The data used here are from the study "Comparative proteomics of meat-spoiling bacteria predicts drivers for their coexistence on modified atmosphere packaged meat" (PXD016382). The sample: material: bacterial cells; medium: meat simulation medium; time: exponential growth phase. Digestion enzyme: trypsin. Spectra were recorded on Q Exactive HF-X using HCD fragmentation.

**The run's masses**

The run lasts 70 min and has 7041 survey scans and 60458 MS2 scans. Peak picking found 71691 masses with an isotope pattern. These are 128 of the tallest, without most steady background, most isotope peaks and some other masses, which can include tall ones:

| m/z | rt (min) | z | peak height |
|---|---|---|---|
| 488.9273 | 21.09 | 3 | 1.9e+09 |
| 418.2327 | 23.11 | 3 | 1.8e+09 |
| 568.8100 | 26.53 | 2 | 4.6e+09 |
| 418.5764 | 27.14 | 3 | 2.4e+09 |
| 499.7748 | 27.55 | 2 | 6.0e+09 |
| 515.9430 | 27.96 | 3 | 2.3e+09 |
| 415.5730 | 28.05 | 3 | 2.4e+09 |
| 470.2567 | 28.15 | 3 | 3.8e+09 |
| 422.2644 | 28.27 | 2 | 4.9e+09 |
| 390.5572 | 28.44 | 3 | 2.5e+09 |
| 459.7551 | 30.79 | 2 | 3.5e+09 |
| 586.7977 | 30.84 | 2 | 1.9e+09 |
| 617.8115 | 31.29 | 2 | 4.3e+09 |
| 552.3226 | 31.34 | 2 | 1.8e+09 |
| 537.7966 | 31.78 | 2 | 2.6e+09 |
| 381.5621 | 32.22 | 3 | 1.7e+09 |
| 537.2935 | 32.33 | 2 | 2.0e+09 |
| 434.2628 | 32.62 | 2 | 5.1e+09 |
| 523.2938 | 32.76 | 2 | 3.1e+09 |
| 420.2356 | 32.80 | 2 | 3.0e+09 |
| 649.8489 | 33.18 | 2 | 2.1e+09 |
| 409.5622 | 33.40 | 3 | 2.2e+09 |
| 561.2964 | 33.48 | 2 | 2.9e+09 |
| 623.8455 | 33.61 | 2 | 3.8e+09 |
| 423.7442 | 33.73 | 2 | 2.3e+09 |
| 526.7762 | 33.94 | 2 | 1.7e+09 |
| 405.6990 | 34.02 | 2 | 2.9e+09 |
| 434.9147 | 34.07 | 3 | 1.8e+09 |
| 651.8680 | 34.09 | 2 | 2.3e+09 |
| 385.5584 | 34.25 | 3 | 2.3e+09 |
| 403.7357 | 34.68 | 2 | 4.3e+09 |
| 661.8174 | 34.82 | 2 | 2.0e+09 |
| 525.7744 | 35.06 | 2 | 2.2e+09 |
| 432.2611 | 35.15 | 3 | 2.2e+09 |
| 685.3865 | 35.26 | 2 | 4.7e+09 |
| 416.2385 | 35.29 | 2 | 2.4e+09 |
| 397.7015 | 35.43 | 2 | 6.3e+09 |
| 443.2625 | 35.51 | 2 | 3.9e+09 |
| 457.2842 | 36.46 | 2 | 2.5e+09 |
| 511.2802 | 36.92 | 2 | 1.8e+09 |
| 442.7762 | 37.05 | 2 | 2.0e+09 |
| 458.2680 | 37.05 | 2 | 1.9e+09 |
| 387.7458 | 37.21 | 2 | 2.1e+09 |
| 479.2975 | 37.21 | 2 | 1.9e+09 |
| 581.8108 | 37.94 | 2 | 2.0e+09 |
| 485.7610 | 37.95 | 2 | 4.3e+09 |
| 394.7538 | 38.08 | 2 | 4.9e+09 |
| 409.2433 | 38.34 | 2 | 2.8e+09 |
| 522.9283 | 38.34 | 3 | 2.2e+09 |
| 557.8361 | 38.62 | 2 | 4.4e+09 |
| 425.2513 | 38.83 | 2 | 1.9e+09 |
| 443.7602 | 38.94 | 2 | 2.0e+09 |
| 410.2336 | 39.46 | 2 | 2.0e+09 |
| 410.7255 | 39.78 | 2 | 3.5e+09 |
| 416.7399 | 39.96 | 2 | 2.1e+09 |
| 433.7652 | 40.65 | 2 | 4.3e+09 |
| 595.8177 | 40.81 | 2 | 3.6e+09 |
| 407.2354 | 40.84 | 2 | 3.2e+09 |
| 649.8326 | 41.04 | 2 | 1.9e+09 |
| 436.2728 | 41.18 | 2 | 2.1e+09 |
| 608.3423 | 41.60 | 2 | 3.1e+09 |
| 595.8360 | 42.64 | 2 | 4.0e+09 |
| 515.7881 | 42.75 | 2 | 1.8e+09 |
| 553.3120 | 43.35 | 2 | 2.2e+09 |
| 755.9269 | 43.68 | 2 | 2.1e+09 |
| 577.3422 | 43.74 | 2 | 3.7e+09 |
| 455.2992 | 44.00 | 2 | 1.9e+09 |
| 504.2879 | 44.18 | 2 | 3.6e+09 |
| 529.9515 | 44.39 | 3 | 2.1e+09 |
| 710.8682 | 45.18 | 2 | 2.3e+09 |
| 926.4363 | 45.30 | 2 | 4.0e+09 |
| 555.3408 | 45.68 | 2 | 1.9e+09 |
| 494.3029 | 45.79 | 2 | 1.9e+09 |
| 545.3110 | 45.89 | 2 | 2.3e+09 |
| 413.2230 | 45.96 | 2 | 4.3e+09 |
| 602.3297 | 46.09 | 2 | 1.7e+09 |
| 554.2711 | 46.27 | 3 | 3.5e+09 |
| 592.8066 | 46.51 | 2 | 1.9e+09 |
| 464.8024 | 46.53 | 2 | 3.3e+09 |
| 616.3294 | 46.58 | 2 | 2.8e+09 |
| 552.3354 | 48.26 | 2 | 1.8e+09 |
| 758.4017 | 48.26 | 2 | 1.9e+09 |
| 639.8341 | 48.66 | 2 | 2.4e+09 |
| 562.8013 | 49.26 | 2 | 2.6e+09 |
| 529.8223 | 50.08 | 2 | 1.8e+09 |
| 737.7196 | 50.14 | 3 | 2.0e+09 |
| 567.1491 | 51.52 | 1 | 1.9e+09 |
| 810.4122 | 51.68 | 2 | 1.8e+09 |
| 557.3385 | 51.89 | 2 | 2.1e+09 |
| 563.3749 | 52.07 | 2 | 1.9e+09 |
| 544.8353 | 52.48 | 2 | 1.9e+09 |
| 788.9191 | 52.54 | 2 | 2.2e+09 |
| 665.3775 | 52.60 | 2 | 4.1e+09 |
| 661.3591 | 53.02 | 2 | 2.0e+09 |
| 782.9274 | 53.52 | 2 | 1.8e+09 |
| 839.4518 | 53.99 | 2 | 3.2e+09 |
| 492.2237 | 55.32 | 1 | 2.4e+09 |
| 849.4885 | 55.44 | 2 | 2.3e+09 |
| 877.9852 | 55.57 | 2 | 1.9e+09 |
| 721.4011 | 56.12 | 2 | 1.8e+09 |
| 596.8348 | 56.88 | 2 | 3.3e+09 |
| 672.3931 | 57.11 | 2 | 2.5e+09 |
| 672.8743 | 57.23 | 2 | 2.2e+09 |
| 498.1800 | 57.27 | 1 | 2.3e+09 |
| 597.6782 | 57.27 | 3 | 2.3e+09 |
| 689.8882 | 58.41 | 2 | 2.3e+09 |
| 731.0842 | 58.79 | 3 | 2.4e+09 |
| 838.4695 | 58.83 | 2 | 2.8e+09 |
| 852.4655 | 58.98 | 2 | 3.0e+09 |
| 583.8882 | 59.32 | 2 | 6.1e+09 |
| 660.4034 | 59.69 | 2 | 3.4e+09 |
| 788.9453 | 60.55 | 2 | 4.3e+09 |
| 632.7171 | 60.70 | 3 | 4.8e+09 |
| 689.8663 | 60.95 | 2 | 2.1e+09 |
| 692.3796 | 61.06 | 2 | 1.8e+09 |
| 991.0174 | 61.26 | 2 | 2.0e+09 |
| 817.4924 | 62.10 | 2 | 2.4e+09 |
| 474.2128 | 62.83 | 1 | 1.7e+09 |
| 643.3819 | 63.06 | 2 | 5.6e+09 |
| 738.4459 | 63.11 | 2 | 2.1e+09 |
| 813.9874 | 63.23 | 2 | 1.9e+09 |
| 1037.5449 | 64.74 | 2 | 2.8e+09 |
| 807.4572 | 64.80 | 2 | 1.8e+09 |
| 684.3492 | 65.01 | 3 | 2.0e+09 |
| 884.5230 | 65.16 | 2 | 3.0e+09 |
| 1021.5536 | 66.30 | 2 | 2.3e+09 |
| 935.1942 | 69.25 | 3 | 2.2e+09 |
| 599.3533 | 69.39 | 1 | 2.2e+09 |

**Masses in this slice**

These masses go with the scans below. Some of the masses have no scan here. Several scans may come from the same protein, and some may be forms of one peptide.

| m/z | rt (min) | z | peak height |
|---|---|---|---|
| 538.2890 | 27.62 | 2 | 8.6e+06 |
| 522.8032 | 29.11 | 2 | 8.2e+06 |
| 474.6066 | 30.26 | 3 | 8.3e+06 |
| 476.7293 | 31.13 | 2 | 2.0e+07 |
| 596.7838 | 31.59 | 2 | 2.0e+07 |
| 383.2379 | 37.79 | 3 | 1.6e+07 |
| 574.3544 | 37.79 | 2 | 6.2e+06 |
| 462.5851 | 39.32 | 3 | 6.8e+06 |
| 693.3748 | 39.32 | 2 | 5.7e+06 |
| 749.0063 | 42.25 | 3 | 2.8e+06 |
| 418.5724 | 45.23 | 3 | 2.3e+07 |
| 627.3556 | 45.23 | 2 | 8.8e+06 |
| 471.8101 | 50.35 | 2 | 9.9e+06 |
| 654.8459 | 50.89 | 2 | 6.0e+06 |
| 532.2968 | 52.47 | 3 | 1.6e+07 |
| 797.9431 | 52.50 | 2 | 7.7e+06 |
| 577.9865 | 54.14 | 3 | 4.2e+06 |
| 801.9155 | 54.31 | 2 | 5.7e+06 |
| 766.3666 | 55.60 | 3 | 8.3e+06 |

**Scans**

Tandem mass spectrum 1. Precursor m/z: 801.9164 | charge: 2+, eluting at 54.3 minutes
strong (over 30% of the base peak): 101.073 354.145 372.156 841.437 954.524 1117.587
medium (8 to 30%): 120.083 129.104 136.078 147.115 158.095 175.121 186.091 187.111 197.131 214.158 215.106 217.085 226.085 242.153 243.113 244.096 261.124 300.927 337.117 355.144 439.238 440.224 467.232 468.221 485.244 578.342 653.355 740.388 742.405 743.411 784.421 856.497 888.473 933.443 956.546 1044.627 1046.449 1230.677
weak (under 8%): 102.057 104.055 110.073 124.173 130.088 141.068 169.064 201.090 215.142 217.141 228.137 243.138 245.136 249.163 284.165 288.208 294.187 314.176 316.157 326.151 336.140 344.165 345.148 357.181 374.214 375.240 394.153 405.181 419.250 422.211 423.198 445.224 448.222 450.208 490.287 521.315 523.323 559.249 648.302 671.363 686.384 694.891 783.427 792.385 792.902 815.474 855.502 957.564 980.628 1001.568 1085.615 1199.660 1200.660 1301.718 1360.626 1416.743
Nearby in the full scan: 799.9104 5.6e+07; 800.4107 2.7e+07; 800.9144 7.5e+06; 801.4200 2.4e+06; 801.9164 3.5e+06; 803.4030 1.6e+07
Ranking: {"ENQIYITSYAMLR as its M+1 isotope": 0.99}
Ion assignments: 101.073 is immonium Q, 102.057 is a1, 104.055 is immonium M, 136.078 is immonium Y, 158.095 is y1-NH3, 175.121 is y1, 197.131 is IT-H2O internal, 214.158 is QI-CO internal, 215.142 is IT internal, 217.141 is ML-CO internal, 226.085 is b2-H2O, 242.153 is QI internal, 243.113 is NQ internal, 244.096 is b2, 245.136 is ML internal, 288.208 is y2, 344.165 is a3, 354.145 is b3-H2O, 372.156 is b3, 419.250 is y3, 467.232 is b4-H2O, 468.221 is b4-NH3, 485.244 is b4, 490.287 is y4, 648.302 is b5, 653.355 is y5, 671.363 is y11-NH3++, 740.388 is y6, 792.902 is precursor-NH3++, 841.437 is y7, 954.524 is y8, 1117.587 is y9, 1230.677 is y10

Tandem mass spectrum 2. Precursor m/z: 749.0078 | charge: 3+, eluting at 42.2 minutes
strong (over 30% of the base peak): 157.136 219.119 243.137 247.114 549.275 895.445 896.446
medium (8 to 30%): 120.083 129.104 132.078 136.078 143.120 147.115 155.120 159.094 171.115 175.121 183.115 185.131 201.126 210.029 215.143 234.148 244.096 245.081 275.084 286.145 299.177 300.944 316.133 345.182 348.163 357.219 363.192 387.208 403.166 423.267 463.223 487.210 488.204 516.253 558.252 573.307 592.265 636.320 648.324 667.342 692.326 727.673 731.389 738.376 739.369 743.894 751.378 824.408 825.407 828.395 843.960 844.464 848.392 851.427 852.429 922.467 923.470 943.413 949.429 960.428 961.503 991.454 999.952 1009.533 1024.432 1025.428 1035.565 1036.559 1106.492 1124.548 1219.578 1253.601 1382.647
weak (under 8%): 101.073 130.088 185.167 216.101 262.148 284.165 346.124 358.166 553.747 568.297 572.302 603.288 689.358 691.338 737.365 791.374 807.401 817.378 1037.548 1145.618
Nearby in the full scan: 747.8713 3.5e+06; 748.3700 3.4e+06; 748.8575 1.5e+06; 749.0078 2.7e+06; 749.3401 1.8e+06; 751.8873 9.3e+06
Ranking: {"M(+15.99)VTSDNAQYIYDHVESNDK": 0.99}
Ion assignments: 101.073 is immonium Q, 129.104 is y1-H2O, 130.088 is y1-NH3, 136.078 is immonium Y, 147.115 is y1, 183.115 is b2-CH4SO, 219.119 is a2, 247.114 is b2, 284.165 is b3-CH4SO, 348.163 is b3, 463.223 is y4, 553.747 is y9++, 592.265 is y5, 691.338 is y6, 727.673 is precursor-CH4SO+++, 791.374 is y13++, 828.395 is y7, 848.392 is y14++, 949.429 is y16++, 999.952 is y17++, 1106.492 is y9, 1219.578 is y10, 1382.647 is y11
Likely also present: IEEDIASTTAAMSR/2 at m/z 747.87, with 175.121 is y1, 243.137 is b2, 487.210 is b4, 636.320 is y6, 824.408 is y8, 895.445 is y9

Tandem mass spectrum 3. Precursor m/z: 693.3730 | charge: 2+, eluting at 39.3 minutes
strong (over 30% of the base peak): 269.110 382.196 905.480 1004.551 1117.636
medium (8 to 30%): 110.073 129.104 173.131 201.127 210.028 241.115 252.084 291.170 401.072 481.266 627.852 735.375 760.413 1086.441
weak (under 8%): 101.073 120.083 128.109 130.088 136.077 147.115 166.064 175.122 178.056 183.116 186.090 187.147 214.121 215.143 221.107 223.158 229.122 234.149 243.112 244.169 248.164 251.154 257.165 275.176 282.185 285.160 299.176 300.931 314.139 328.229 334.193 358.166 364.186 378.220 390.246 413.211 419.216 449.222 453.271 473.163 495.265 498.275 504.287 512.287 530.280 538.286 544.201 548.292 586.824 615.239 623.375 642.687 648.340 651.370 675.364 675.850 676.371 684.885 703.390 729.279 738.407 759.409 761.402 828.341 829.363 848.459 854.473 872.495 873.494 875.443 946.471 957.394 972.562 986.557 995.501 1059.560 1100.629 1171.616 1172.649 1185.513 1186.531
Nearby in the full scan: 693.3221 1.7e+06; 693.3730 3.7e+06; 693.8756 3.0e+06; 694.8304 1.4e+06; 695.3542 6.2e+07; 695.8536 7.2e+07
Ranking: {"MHIVGLSGSNVGSK": 0.99}
Ion assignments: 110.073 is immonium H, 129.104 is y1-H2O, 130.088 is y1-NH3, 147.115 is y1, 173.131 is LS-CO internal, 183.116 is LS-H2O internal, 201.127 is LS internal, 214.121 is NV internal, 223.158 is HI-CO internal, 234.149 is y2, 241.115 is a2, 251.154 is HI internal, 269.110 is b2, 291.170 is y3, 364.186 is b3-H2O, 382.196 is b3, 453.271 is a4, 481.266 is b4, 504.287 is y5, 538.286 is b5, 548.292 is b11++, 623.375 is a6, 627.852 is y13++, 648.340 is y7, 651.370 is b6, 735.375 is y8, 738.407 is b7, 848.459 is y9, 905.480 is y10, 1004.551 is y11, 1117.636 is y12

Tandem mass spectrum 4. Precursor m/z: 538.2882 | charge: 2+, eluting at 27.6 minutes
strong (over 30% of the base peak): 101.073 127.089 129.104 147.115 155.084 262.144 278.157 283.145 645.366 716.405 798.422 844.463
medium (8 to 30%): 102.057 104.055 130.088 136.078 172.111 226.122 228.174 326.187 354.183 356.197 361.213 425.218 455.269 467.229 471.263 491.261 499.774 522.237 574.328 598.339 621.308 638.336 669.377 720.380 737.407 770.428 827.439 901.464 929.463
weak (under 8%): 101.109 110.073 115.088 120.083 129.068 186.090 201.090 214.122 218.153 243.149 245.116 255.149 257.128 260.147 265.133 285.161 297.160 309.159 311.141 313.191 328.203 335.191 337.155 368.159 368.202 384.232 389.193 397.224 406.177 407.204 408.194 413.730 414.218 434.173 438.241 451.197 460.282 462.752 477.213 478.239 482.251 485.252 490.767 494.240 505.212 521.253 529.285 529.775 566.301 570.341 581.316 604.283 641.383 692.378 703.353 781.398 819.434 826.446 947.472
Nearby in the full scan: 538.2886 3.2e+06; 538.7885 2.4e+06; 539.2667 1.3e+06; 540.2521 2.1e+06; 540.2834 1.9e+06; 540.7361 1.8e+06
Ranking: {"RQEAIAEMK": 0.99}
Ion assignments: 101.073 is immonium Q, 101.109 is immonium K, 102.057 is immonium E, 104.055 is immonium M, 129.104 is y1-H2O, 130.088 is y1-NH3, 147.115 is y1, 260.147 is y2-H2O, 278.157 is y2, 326.187 is b6-H2O++, 335.191 is b6++, 389.193 is y3-H2O, 407.204 is y3, 414.218 is b3, 478.239 is y4, 485.252 is b4, 529.285 is precursor-H2O++, 529.775 is precursor-NH3++, 570.341 is a5, 581.316 is b5-NH3, 598.339 is b5, 641.383 is a6, 669.377 is b6, 770.428 is a7, 781.398 is b7-NH3, 798.422 is b7, 901.464 is y8-H2O, 929.463 is b8

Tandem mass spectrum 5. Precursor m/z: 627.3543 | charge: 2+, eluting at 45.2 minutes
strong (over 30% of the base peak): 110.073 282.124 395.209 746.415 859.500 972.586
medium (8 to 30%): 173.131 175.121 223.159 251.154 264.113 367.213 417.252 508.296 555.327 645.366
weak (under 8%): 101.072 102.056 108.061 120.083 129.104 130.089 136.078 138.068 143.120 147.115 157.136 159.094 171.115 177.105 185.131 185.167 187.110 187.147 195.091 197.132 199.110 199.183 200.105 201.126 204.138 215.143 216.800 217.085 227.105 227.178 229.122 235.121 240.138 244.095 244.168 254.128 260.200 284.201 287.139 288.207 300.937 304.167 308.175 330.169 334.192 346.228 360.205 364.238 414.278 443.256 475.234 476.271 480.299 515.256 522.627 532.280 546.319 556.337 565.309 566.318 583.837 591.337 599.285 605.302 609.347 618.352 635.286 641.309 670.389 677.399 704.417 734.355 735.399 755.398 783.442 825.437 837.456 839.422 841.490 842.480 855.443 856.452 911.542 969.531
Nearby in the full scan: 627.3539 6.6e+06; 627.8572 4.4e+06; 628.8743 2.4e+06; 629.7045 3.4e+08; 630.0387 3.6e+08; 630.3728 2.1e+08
Ranking: {"SGHILTLDIER": 0.99}
Ion assignments: 102.056 is immonium E, 110.073 is immonium H, 175.121 is y1, 187.147 is LT-CO internal, 195.091 is GH internal, 197.132 is LT-H2O internal, 199.183 is IL-CO internal, 201.126 is LD-CO internal, 215.143 is LT internal, 223.159 is HI-CO internal, 227.178 is IL internal, 229.122 is LD internal, 251.154 is HI internal, 254.128 is a3, 264.113 is b3-H2O, 282.124 is b3, 287.139 is y2-NH3, 304.167 is y2, 308.175 is GHI internal, 330.169 is TLD internal, 364.238 is HIL internal, 367.213 is a4, 395.209 is b4, 417.252 is y3, 443.256 is LTLD internal, 480.299 is a5, 508.296 is b5, 515.256 is y4-NH3, 532.280 is y4, 546.319 is y9-H2O++, 555.327 is y9++, 583.837 is y10++, 591.337 is b6-H2O, 609.347 is b6, 618.352 is precursor-H2O++, 645.366 is y5, 704.417 is b7-H2O, 746.415 is y6, 837.456 is b8, 841.490 is y7-H2O, 842.480 is y7-NH3, 859.500 is y7, 972.586 is y8

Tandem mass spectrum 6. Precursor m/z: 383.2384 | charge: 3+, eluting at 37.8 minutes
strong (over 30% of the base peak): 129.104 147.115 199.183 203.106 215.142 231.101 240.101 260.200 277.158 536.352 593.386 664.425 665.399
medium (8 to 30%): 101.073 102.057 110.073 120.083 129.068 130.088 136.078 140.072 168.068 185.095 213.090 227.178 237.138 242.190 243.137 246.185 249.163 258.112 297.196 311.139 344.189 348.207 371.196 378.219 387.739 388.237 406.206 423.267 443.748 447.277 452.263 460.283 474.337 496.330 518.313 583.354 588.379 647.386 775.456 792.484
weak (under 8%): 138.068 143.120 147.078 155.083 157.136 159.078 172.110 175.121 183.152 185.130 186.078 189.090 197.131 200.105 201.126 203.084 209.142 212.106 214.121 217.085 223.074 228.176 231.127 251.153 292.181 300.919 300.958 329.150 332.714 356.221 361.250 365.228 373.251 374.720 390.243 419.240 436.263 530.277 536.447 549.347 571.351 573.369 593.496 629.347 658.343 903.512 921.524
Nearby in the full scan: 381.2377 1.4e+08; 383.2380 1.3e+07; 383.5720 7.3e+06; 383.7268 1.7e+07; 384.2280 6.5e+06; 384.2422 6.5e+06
Ranking: {"ILEQAPLHVK": 0.99}
Ion assignments: 101.073 is immonium Q, 102.057 is immonium E, 110.073 is immonium H, 129.104 is y1-H2O, 130.088 is y1-NH3, 147.115 is y1, 199.183 is a2, 227.178 is b2, 246.185 is y2, 297.196 is y5++, 311.139 is EQA-H2O internal, 329.150 is EQA internal, 332.714 is y6++, 348.207 is PLH internal, 356.221 is b3, 371.196 is LEQ internal, 447.277 is PLHV internal, 452.263 is y8-H2O++, 496.330 is y4, 593.386 is y5, 664.425 is y6, 775.456 is y7-NH3, 792.484 is y7, 903.512 is y8-H2O, 921.524 is y8

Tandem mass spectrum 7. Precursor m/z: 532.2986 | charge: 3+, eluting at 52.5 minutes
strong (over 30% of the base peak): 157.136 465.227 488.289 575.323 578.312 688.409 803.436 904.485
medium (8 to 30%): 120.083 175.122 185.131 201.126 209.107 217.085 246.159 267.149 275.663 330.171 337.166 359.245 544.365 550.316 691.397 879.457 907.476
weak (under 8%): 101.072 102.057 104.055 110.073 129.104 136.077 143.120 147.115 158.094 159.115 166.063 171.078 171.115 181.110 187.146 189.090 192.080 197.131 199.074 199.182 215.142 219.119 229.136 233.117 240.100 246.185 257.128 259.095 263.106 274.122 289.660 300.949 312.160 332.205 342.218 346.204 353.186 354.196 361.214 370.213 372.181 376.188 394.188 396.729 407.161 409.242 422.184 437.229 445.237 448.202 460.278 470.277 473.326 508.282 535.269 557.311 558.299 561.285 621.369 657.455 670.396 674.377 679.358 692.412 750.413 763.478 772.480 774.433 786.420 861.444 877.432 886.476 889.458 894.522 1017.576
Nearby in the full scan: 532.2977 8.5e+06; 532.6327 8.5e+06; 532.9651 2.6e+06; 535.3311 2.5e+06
Ranking: {"AHQQILTDLSELAR": 0.99}
Ion assignments: 101.072 is immonium Q, 102.057 is immonium E, 110.073 is immonium H, 158.094 is y1-NH3, 175.122 is y1, 181.110 is a2, 187.146 is LT-CO internal, 189.090 is TD-CO internal, 197.131 is LT-H2O internal, 199.074 is TD-H2O internal, 201.126 is LS internal, 209.107 is b2, 215.142 is LT internal, 217.085 is TD internal, 229.136 is y2-NH3, 233.117 is b4++, 246.159 is y2, 257.128 is QQ internal, 289.660 is b5++, 312.160 is LTD-H2O internal, 330.171 is LTD internal, 337.166 is b3, 342.218 is y3-NH3, 346.204 is b6++, 359.245 is y3, 370.213 is QQI internal, 394.188 is HQQ internal, 396.729 is b7++, 437.229 is a4, 445.237 is b8-H2O++, 448.202 is b4-NH3, 465.227 is b4, 470.277 is y4-H2O, 488.289 is y4, 550.316 is a5, 557.311 is y5-H2O, 558.299 is y5-NH3, 561.285 is b5-NH3, 575.323 is y5, 578.312 is b5, 670.396 is y6-H2O, 674.377 is b6-NH3, 688.409 is y6, 691.397 is b6, 774.433 is b7-H2O, 803.436 is y7, 886.476 is y8-H2O, 889.458 is b8-H2O, 904.485 is y8, 907.476 is b8, 1017.576 is y9
Likely also present: AIEEIFDVK/2 at m/z 532.30, with 147.115 is y1, 185.131 is b2, 246.185 is y2, 361.214 is y3, 508.282 is y4, 621.369 is y5, 750.413 is y6, 879.457 is y7

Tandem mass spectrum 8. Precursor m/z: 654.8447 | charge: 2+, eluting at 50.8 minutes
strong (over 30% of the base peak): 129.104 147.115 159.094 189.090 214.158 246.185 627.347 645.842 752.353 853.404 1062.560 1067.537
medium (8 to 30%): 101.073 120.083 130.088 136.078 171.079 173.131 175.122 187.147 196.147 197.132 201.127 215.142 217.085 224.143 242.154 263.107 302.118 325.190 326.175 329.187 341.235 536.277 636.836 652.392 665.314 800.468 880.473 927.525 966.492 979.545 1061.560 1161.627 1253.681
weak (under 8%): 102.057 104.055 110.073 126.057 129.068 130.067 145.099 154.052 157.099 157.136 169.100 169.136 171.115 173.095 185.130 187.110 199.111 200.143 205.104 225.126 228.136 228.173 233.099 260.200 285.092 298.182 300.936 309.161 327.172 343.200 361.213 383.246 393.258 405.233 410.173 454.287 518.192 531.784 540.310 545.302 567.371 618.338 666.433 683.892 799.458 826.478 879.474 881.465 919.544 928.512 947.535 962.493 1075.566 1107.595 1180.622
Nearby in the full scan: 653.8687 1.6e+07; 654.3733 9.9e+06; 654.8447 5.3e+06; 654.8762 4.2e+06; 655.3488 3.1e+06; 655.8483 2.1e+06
Ranking: {"QLTLTSEMMVR": 0.99}
Ion assignments: 101.073 is a1, 102.057 is immonium E, 104.055 is immonium M, 175.122 is y1, 214.158 is a2, 224.143 is b2-H2O, 225.126 is b2-NH3, 242.154 is b2, 325.190 is b3-H2O, 326.175 is b3-NH3, 343.200 is b3, 405.233 is y3, 536.277 is y4, 540.310 is b5-NH3, 627.347 is b6-NH3, 645.842 is precursor-H2O++, 665.314 is y5, 752.353 is y6, 853.404 is y7, 966.492 is y8, 1067.537 is y9, 1180.622 is y10
Likely also present: IARPVDFFDVK/2 at m/z 653.87, with 147.115 is y1, 185.130 is b2, 246.185 is y2, 341.235 is b3, 361.213 is y3, 799.458 is b7, 1061.560 is b9

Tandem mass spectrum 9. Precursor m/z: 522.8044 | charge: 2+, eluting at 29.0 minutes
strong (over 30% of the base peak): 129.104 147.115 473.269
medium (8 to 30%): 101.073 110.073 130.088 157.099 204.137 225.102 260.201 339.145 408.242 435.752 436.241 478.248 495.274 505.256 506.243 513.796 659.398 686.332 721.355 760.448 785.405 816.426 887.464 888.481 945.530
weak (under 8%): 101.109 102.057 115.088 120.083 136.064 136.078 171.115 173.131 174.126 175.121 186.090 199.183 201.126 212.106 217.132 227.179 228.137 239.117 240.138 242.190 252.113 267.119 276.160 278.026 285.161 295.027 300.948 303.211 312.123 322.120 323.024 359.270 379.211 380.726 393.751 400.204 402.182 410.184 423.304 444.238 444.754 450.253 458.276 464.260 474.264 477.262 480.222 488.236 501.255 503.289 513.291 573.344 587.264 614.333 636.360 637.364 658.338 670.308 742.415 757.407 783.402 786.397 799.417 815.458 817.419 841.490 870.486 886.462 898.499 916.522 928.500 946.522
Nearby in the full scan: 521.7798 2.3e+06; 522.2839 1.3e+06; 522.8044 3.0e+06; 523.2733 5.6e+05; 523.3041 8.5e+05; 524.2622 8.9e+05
Ranking: {"VGQTHYVIK": 0.99}
Ion assignments: 101.073 is immonium Q, 101.109 is immonium K, 110.073 is immonium H, 129.104 is a2, 130.088 is y1-NH3, 136.078 is immonium Y, 147.115 is y1, 157.099 is b2, 186.090 is GQ internal, 239.117 is TH internal, 242.190 is y2-H2O, 260.201 is y2, 285.161 is b3, 359.270 is y3, 380.726 is y6++, 400.204 is HYV internal, 402.182 is THY internal, 435.752 is y7-H2O++, 436.241 is y7-NH3++, 444.754 is y7++, 464.260 is y8-H2O++, 473.269 is y8++, 501.255 is THYV internal, 505.256 is b5-H2O, 506.243 is b5-NH3, 513.291 is HYVI internal, 513.796 is precursor-H2O++, 658.338 is a6, 659.398 is y5, 686.332 is b6, 757.407 is a7, 760.448 is y6, 785.405 is b7, 898.499 is b8, 928.500 is y8-NH3, 945.530 is y8

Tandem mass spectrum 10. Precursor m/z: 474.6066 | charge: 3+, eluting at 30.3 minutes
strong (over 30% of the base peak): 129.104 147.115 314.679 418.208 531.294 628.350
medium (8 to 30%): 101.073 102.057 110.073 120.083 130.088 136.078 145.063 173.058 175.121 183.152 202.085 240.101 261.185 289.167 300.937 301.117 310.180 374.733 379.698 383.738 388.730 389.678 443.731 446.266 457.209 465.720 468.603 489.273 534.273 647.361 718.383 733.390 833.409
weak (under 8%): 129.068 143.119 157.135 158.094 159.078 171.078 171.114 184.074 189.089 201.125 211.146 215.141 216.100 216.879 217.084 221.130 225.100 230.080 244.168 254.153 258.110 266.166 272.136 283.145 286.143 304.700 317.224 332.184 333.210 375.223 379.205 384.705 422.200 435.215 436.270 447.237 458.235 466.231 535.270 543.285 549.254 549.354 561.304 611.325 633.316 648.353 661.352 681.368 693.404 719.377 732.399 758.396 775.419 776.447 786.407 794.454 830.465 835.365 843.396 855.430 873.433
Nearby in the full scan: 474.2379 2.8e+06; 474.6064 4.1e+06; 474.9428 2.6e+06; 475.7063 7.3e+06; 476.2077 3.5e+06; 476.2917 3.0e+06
Ranking: {"HKVALSGTPIENR": 0.98}
Ion assignments: 102.057 is immonium E, 110.073 is immonium H, 158.094 is y1-NH3, 175.121 is y1, 266.166 is b2, 272.136 is y2-NH3, 289.167 is y2, 310.180 is b6-NH3++, 314.679 is y5++, 384.705 is y7-H2O++, 388.730 is b8-H2O++, 418.208 is y3, 436.270 is b4, 446.266 is b9++, 468.603 is precursor-H2O+++, 531.294 is y4, 549.354 is b5, 611.325 is y5-NH3, 628.350 is y5, 693.404 is b7, 776.447 is b8-H2O, 786.407 is y7, 794.454 is b8, 855.430 is y8-H2O, 873.433 is y8

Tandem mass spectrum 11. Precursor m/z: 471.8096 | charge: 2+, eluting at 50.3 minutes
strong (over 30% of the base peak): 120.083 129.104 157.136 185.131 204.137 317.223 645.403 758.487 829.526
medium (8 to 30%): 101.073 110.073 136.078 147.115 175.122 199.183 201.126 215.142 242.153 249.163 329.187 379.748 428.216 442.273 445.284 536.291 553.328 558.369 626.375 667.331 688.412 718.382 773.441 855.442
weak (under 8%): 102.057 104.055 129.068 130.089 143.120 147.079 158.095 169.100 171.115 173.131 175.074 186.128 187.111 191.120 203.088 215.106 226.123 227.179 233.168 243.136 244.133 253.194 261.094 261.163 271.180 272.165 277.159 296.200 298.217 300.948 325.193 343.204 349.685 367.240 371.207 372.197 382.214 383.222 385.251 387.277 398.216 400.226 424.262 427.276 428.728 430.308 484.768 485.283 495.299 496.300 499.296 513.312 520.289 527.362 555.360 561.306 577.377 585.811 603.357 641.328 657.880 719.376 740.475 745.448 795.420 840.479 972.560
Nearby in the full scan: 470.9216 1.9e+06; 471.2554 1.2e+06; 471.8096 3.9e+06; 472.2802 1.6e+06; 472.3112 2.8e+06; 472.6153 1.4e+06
Ranking: {"IAISLQIGK": 0.99}
Ion assignments: 101.073 is immonium Q, 129.104 is y1-H2O, 130.089 is y1-NH3, 143.120 is IG-CO internal, 147.115 is y1, 157.136 is a2, 171.115 is IG internal, 173.131 is IS-CO internal, 185.131 is b2, 186.128 is y2-H2O, 187.111 is y2-NH3, 201.126 is IS internal, 204.137 is y2, 242.153 is LQ internal, 272.165 is AIS internal, 298.217 is b3, 317.223 is y3, 329.187 is SLQ internal, 367.240 is b4-H2O, 379.748 is y7++, 385.251 is b4, 427.276 is y4-H2O, 442.273 is ISLQ internal, 445.284 is y4, 558.369 is y5, 645.403 is y6, 740.475 is y7-H2O, 758.487 is y7, 829.526 is y8

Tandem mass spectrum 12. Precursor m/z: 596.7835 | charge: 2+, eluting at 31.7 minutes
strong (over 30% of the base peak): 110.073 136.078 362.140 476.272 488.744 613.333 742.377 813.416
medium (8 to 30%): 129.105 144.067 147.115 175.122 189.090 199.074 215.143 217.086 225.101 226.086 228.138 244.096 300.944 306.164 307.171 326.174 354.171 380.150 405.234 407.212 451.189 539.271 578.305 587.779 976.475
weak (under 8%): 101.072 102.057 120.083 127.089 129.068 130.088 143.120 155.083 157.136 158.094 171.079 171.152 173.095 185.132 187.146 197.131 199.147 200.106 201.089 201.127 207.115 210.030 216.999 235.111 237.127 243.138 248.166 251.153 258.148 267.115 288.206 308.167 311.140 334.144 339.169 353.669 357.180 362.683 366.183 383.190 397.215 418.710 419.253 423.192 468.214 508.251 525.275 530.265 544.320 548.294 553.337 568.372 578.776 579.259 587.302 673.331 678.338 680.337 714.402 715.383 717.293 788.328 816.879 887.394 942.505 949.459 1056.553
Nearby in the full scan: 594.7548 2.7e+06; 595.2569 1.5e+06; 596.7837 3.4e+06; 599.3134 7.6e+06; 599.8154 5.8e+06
Ranking: {"DTYAEHAVMR": 0.99}
Ion assignments: 102.057 is immonium E, 110.073 is immonium H, 136.078 is immonium Y, 158.094 is y1-NH3, 173.095 is AE-CO internal, 175.122 is y1, 189.090 is a2, 199.074 is b2-H2O, 201.089 is AE internal, 207.115 is YA-CO internal, 217.086 is b2, 235.111 is YA internal, 267.115 is EH internal, 306.164 is y2, 307.171 is y5++, 362.140 is b3-H2O, 362.683 is y6-H2O++, 380.150 is b3, 405.234 is y3, 407.212 is y7++, 423.192 is a4, 451.189 is b4, 476.272 is y4, 488.744 is y8++, 530.265 is y9-H2O++, 539.271 is y9++, 587.779 is precursor-H2O++, 613.333 is y5, 717.293 is b6, 742.377 is y6, 788.328 is b7, 813.416 is y7, 887.394 is b8, 976.475 is y8

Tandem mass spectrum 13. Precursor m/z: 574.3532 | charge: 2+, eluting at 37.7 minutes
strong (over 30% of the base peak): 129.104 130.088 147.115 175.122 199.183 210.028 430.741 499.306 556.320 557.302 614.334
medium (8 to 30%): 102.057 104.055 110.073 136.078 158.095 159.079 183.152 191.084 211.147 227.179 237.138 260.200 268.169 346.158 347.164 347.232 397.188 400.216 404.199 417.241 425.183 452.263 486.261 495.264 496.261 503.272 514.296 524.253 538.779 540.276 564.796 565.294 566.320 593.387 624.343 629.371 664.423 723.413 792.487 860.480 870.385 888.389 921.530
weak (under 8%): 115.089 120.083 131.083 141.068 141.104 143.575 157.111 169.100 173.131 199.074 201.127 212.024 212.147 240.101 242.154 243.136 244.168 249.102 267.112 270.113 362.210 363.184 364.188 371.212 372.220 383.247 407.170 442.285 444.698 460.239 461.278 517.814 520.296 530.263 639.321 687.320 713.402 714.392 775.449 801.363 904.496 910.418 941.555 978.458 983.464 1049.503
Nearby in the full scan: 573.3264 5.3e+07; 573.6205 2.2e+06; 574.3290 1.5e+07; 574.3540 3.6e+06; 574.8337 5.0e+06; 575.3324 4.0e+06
The same neutral mass as scan 6, in a different charge state and at about the same time. The peaks in common include scan 6's b2, y1, y5, y6, y7 and y8.
Ranking: {"ILEQAPLHVK": 0.99}
Ion assignments: 102.057 is immonium E, 110.073 is immonium H, 129.104 is y1-H2O, 130.088 is y1-NH3, 147.115 is y1, 199.183 is a2, 227.179 is b2, 383.247 is y3, 452.263 is y8-H2O++, 517.814 is y9++, 593.387 is y5, 664.423 is y6, 792.487 is y7, 904.496 is y8-NH3, 921.530 is y8

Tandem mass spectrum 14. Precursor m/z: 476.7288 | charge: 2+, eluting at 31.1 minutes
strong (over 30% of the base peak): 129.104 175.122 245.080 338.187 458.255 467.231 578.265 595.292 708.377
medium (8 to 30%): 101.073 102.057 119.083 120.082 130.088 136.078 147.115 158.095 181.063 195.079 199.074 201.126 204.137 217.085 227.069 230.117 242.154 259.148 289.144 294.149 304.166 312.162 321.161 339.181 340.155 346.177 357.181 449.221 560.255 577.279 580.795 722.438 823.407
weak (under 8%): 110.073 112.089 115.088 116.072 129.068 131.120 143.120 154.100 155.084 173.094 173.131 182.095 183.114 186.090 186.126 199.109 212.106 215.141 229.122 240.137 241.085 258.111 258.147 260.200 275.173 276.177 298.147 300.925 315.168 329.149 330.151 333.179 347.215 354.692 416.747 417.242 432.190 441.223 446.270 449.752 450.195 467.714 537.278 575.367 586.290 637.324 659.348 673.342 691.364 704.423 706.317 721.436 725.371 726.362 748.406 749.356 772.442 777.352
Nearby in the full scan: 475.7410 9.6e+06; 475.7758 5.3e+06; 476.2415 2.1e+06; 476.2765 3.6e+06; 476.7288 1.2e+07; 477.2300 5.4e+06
Ranking: {"EDLQEYR": 0.99}
Ion assignments: 101.073 is immonium Q, 102.057 is a1, 112.089 is immonium R-NH3, 136.078 is immonium Y, 158.095 is y1-NH3, 175.122 is y1, 201.126 is DL-CO internal, 217.085 is a2, 227.069 is b2-H2O, 229.122 is DL internal, 230.117 is QE-CO internal, 242.154 is LQ internal, 245.080 is b2, 258.111 is QE internal, 289.144 is y4-H2O++, 298.147 is y4++, 321.161 is y2-NH3, 338.187 is y2, 340.155 is b3-H2O, 346.177 is y5-NH3++, 354.692 is y5++, 357.181 is DLQ internal, 449.221 is y3-H2O, 467.231 is y3, 577.279 is y4-H2O, 578.265 is y4-NH3, 595.292 is y4, 708.377 is y5, 823.407 is y6

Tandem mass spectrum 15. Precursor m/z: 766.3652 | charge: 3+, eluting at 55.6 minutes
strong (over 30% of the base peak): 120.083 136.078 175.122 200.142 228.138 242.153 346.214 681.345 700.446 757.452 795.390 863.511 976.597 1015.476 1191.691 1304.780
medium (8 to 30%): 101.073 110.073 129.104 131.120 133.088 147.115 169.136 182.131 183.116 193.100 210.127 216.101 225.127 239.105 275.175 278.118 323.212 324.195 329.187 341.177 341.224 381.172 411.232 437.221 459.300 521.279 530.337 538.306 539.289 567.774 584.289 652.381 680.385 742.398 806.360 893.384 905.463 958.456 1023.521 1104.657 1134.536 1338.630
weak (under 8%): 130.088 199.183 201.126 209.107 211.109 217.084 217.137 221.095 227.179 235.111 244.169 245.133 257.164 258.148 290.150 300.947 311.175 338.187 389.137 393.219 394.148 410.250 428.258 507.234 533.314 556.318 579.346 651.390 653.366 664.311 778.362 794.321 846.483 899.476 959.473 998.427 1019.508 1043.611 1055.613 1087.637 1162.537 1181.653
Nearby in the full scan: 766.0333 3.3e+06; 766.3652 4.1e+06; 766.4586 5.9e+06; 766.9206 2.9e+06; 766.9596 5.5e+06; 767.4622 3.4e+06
Ranking: {"LQVTHYYNDFGYNPFFDR as its M+1 isotope": 0.90}
Ion assignments: 101.073 is immonium Q, 110.073 is immonium H, 120.083 is immonium F, 136.078 is immonium Y, 175.122 is y1, 225.127 is b2-NH3, 242.153 is b2, 290.150 is y2, 311.175 is QVT-H2O internal, 323.212 is b3-H2O, 324.195 is b3-NH3, 329.187 is QVT internal, 338.187 is VTH internal, 341.177 is y5++, 341.224 is b3, 437.221 is y3, 507.234 is PFFD internal, 567.774 is b9++, 584.289 is y4, 681.345 is y5, 742.398 is b6, 778.362 is y6-NH3, 795.390 is y6, 905.463 is b7, 958.456 is y7, 1015.476 is y8, 1019.508 is b8, 1134.536 is b9, 1338.630 is b11
Likely also present: QVLSQIYGLAIAQK/2 at m/z 766.46, with 147.115 is y1, 228.138 is b2, 275.175 is y2, 346.214 is y3, 428.258 is b4, 459.300 is y4, 530.337 is y5, 556.318 is b5, 700.446 is y7, 863.511 is y8, 976.597 is y9, 1104.657 is y10, 1191.691 is y11, 1304.780 is y12

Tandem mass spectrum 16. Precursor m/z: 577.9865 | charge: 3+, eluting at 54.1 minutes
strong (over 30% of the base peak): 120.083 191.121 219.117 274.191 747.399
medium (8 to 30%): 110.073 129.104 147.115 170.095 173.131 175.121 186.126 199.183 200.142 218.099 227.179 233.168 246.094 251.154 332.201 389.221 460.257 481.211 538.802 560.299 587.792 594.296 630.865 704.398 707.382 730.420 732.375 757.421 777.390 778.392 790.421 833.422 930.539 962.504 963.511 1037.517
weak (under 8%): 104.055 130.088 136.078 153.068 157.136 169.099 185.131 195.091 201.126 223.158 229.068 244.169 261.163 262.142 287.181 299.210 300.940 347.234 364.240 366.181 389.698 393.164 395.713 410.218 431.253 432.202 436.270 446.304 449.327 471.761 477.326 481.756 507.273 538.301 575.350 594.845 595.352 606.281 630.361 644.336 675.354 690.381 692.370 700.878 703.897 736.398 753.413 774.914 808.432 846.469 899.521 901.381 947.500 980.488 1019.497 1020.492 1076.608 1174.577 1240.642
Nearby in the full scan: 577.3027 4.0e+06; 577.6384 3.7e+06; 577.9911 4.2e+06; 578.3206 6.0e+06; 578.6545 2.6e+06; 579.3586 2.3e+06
Ranking: {"AFLLLHGFTGNTADVR": 0.99}
Ion assignments: 110.073 is immonium H, 120.083 is immonium F, 175.121 is y1, 191.121 is a2, 195.091 is HG internal, 199.183 is LL-CO internal, 219.117 is b2, 223.158 is LH-CO internal, 227.179 is LL internal, 233.168 is FL-CO internal, 251.154 is LH internal, 261.163 is FL internal, 274.191 is y2, 332.201 is b3, 364.240 is LLH internal, 389.221 is y3, 460.257 is y4, 477.326 is LLLH internal, 587.792 is y11++, 644.336 is y12++, 675.354 is y6, 692.370 is y13-NH3++, 700.878 is y13++, 732.375 is y7, 757.421 is y14++, 833.422 is y8, 899.521 is b8, 980.488 is y9, 1019.497 is y10-H2O, 1020.492 is y10-NH3, 1037.517 is y10, 1174.577 is y11

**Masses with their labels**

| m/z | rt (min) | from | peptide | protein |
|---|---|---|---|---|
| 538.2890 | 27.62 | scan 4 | RQEAIAEMK | Putative SNF2 family N-terminal domain protein (A0A2X0QGL6) |
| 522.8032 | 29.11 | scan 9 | VGQTHYVIK | Putative SNF2 family N-terminal domain protein (A0A2X0QGL6) |
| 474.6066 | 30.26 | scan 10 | HKVALSGTPIENR | Putative SNF2 family N-terminal domain protein (A0A2X0QGL6) |
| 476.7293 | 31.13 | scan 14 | EDLQEYR | Putative SNF2 family N-terminal domain protein (A0A2X0QGL6) |
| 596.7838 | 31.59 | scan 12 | DTYAEHAVMR | Putative SNF2 family N-terminal domain protein (A0A2X0QGL6) |
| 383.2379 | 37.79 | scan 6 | ILEQAPLHVK | Putative SNF2 family N-terminal domain protein (A0A2X0QGL6) |
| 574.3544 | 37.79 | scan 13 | ILEQAPLHVK | Putative SNF2 family N-terminal domain protein (A0A2X0QGL6) |
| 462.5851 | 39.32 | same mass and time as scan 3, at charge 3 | MHIVGLSGSNVGSK | NAD(P)H-dependent oxidoreductase (A0A1D2KBC5) |
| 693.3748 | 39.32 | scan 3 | MHIVGLSGSNVGSK | NAD(P)H-dependent oxidoreductase (A0A1D2KBC5) |
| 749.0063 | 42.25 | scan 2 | M(+15.99)VTSDNAQYIYDHVESNDK | Carboxylesterase (A0A1D2LWU7) |
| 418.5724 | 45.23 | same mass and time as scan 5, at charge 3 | SGHILTLDIER | Carboxylesterase (A0A1D2LWU7) |
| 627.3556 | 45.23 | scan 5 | SGHILTLDIER | Carboxylesterase (A0A1D2LWU7) |
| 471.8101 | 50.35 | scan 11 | IAISLQIGK | Putative SNF2 family N-terminal domain protein (A0A2X0QGL6) |
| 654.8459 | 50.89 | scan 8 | QLTLTSEMMVR | Putative SNF2 family N-terminal domain protein (A0A2X0QGL6) |
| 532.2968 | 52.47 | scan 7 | AHQQILTDLSELAR | Putative SNF2 family N-terminal domain protein (A0A2X0QGL6) |
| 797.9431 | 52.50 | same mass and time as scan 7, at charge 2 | AHQQILTDLSELAR | Putative SNF2 family N-terminal domain protein (A0A2X0QGL6) |
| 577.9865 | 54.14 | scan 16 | AFLLLHGFTGNTADVR | Carboxylesterase (A0A1D2LWU7) |
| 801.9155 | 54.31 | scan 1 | ENQIYITSYAMLR as its M+1 isotope | Putative SNF2 family N-terminal domain protein (A0A2X0QGL6) |
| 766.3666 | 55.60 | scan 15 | LQVTHYYNDFGYNPFFDR as its M+1 isotope | - |

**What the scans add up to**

- Scans 1, 4, 6, 7, 8, 9, 10, 11, 12, 13 and 14: 10 peptides of Putative SNF2 family N-terminal domain protein (BTBSAS_190028, A0A2X0QGL6). These scans cover residues 126-143, 176-189, 208-218, 397-416, 676-704 and 737-749 of its 1041 residues.
- Scans 2, 5 and 16: 3 peptides of Carboxylesterase (CNY62_07980, A0A1D2LWU7). These scans cover residues 17-32, 194-212 and 220-230 of its 248 residues.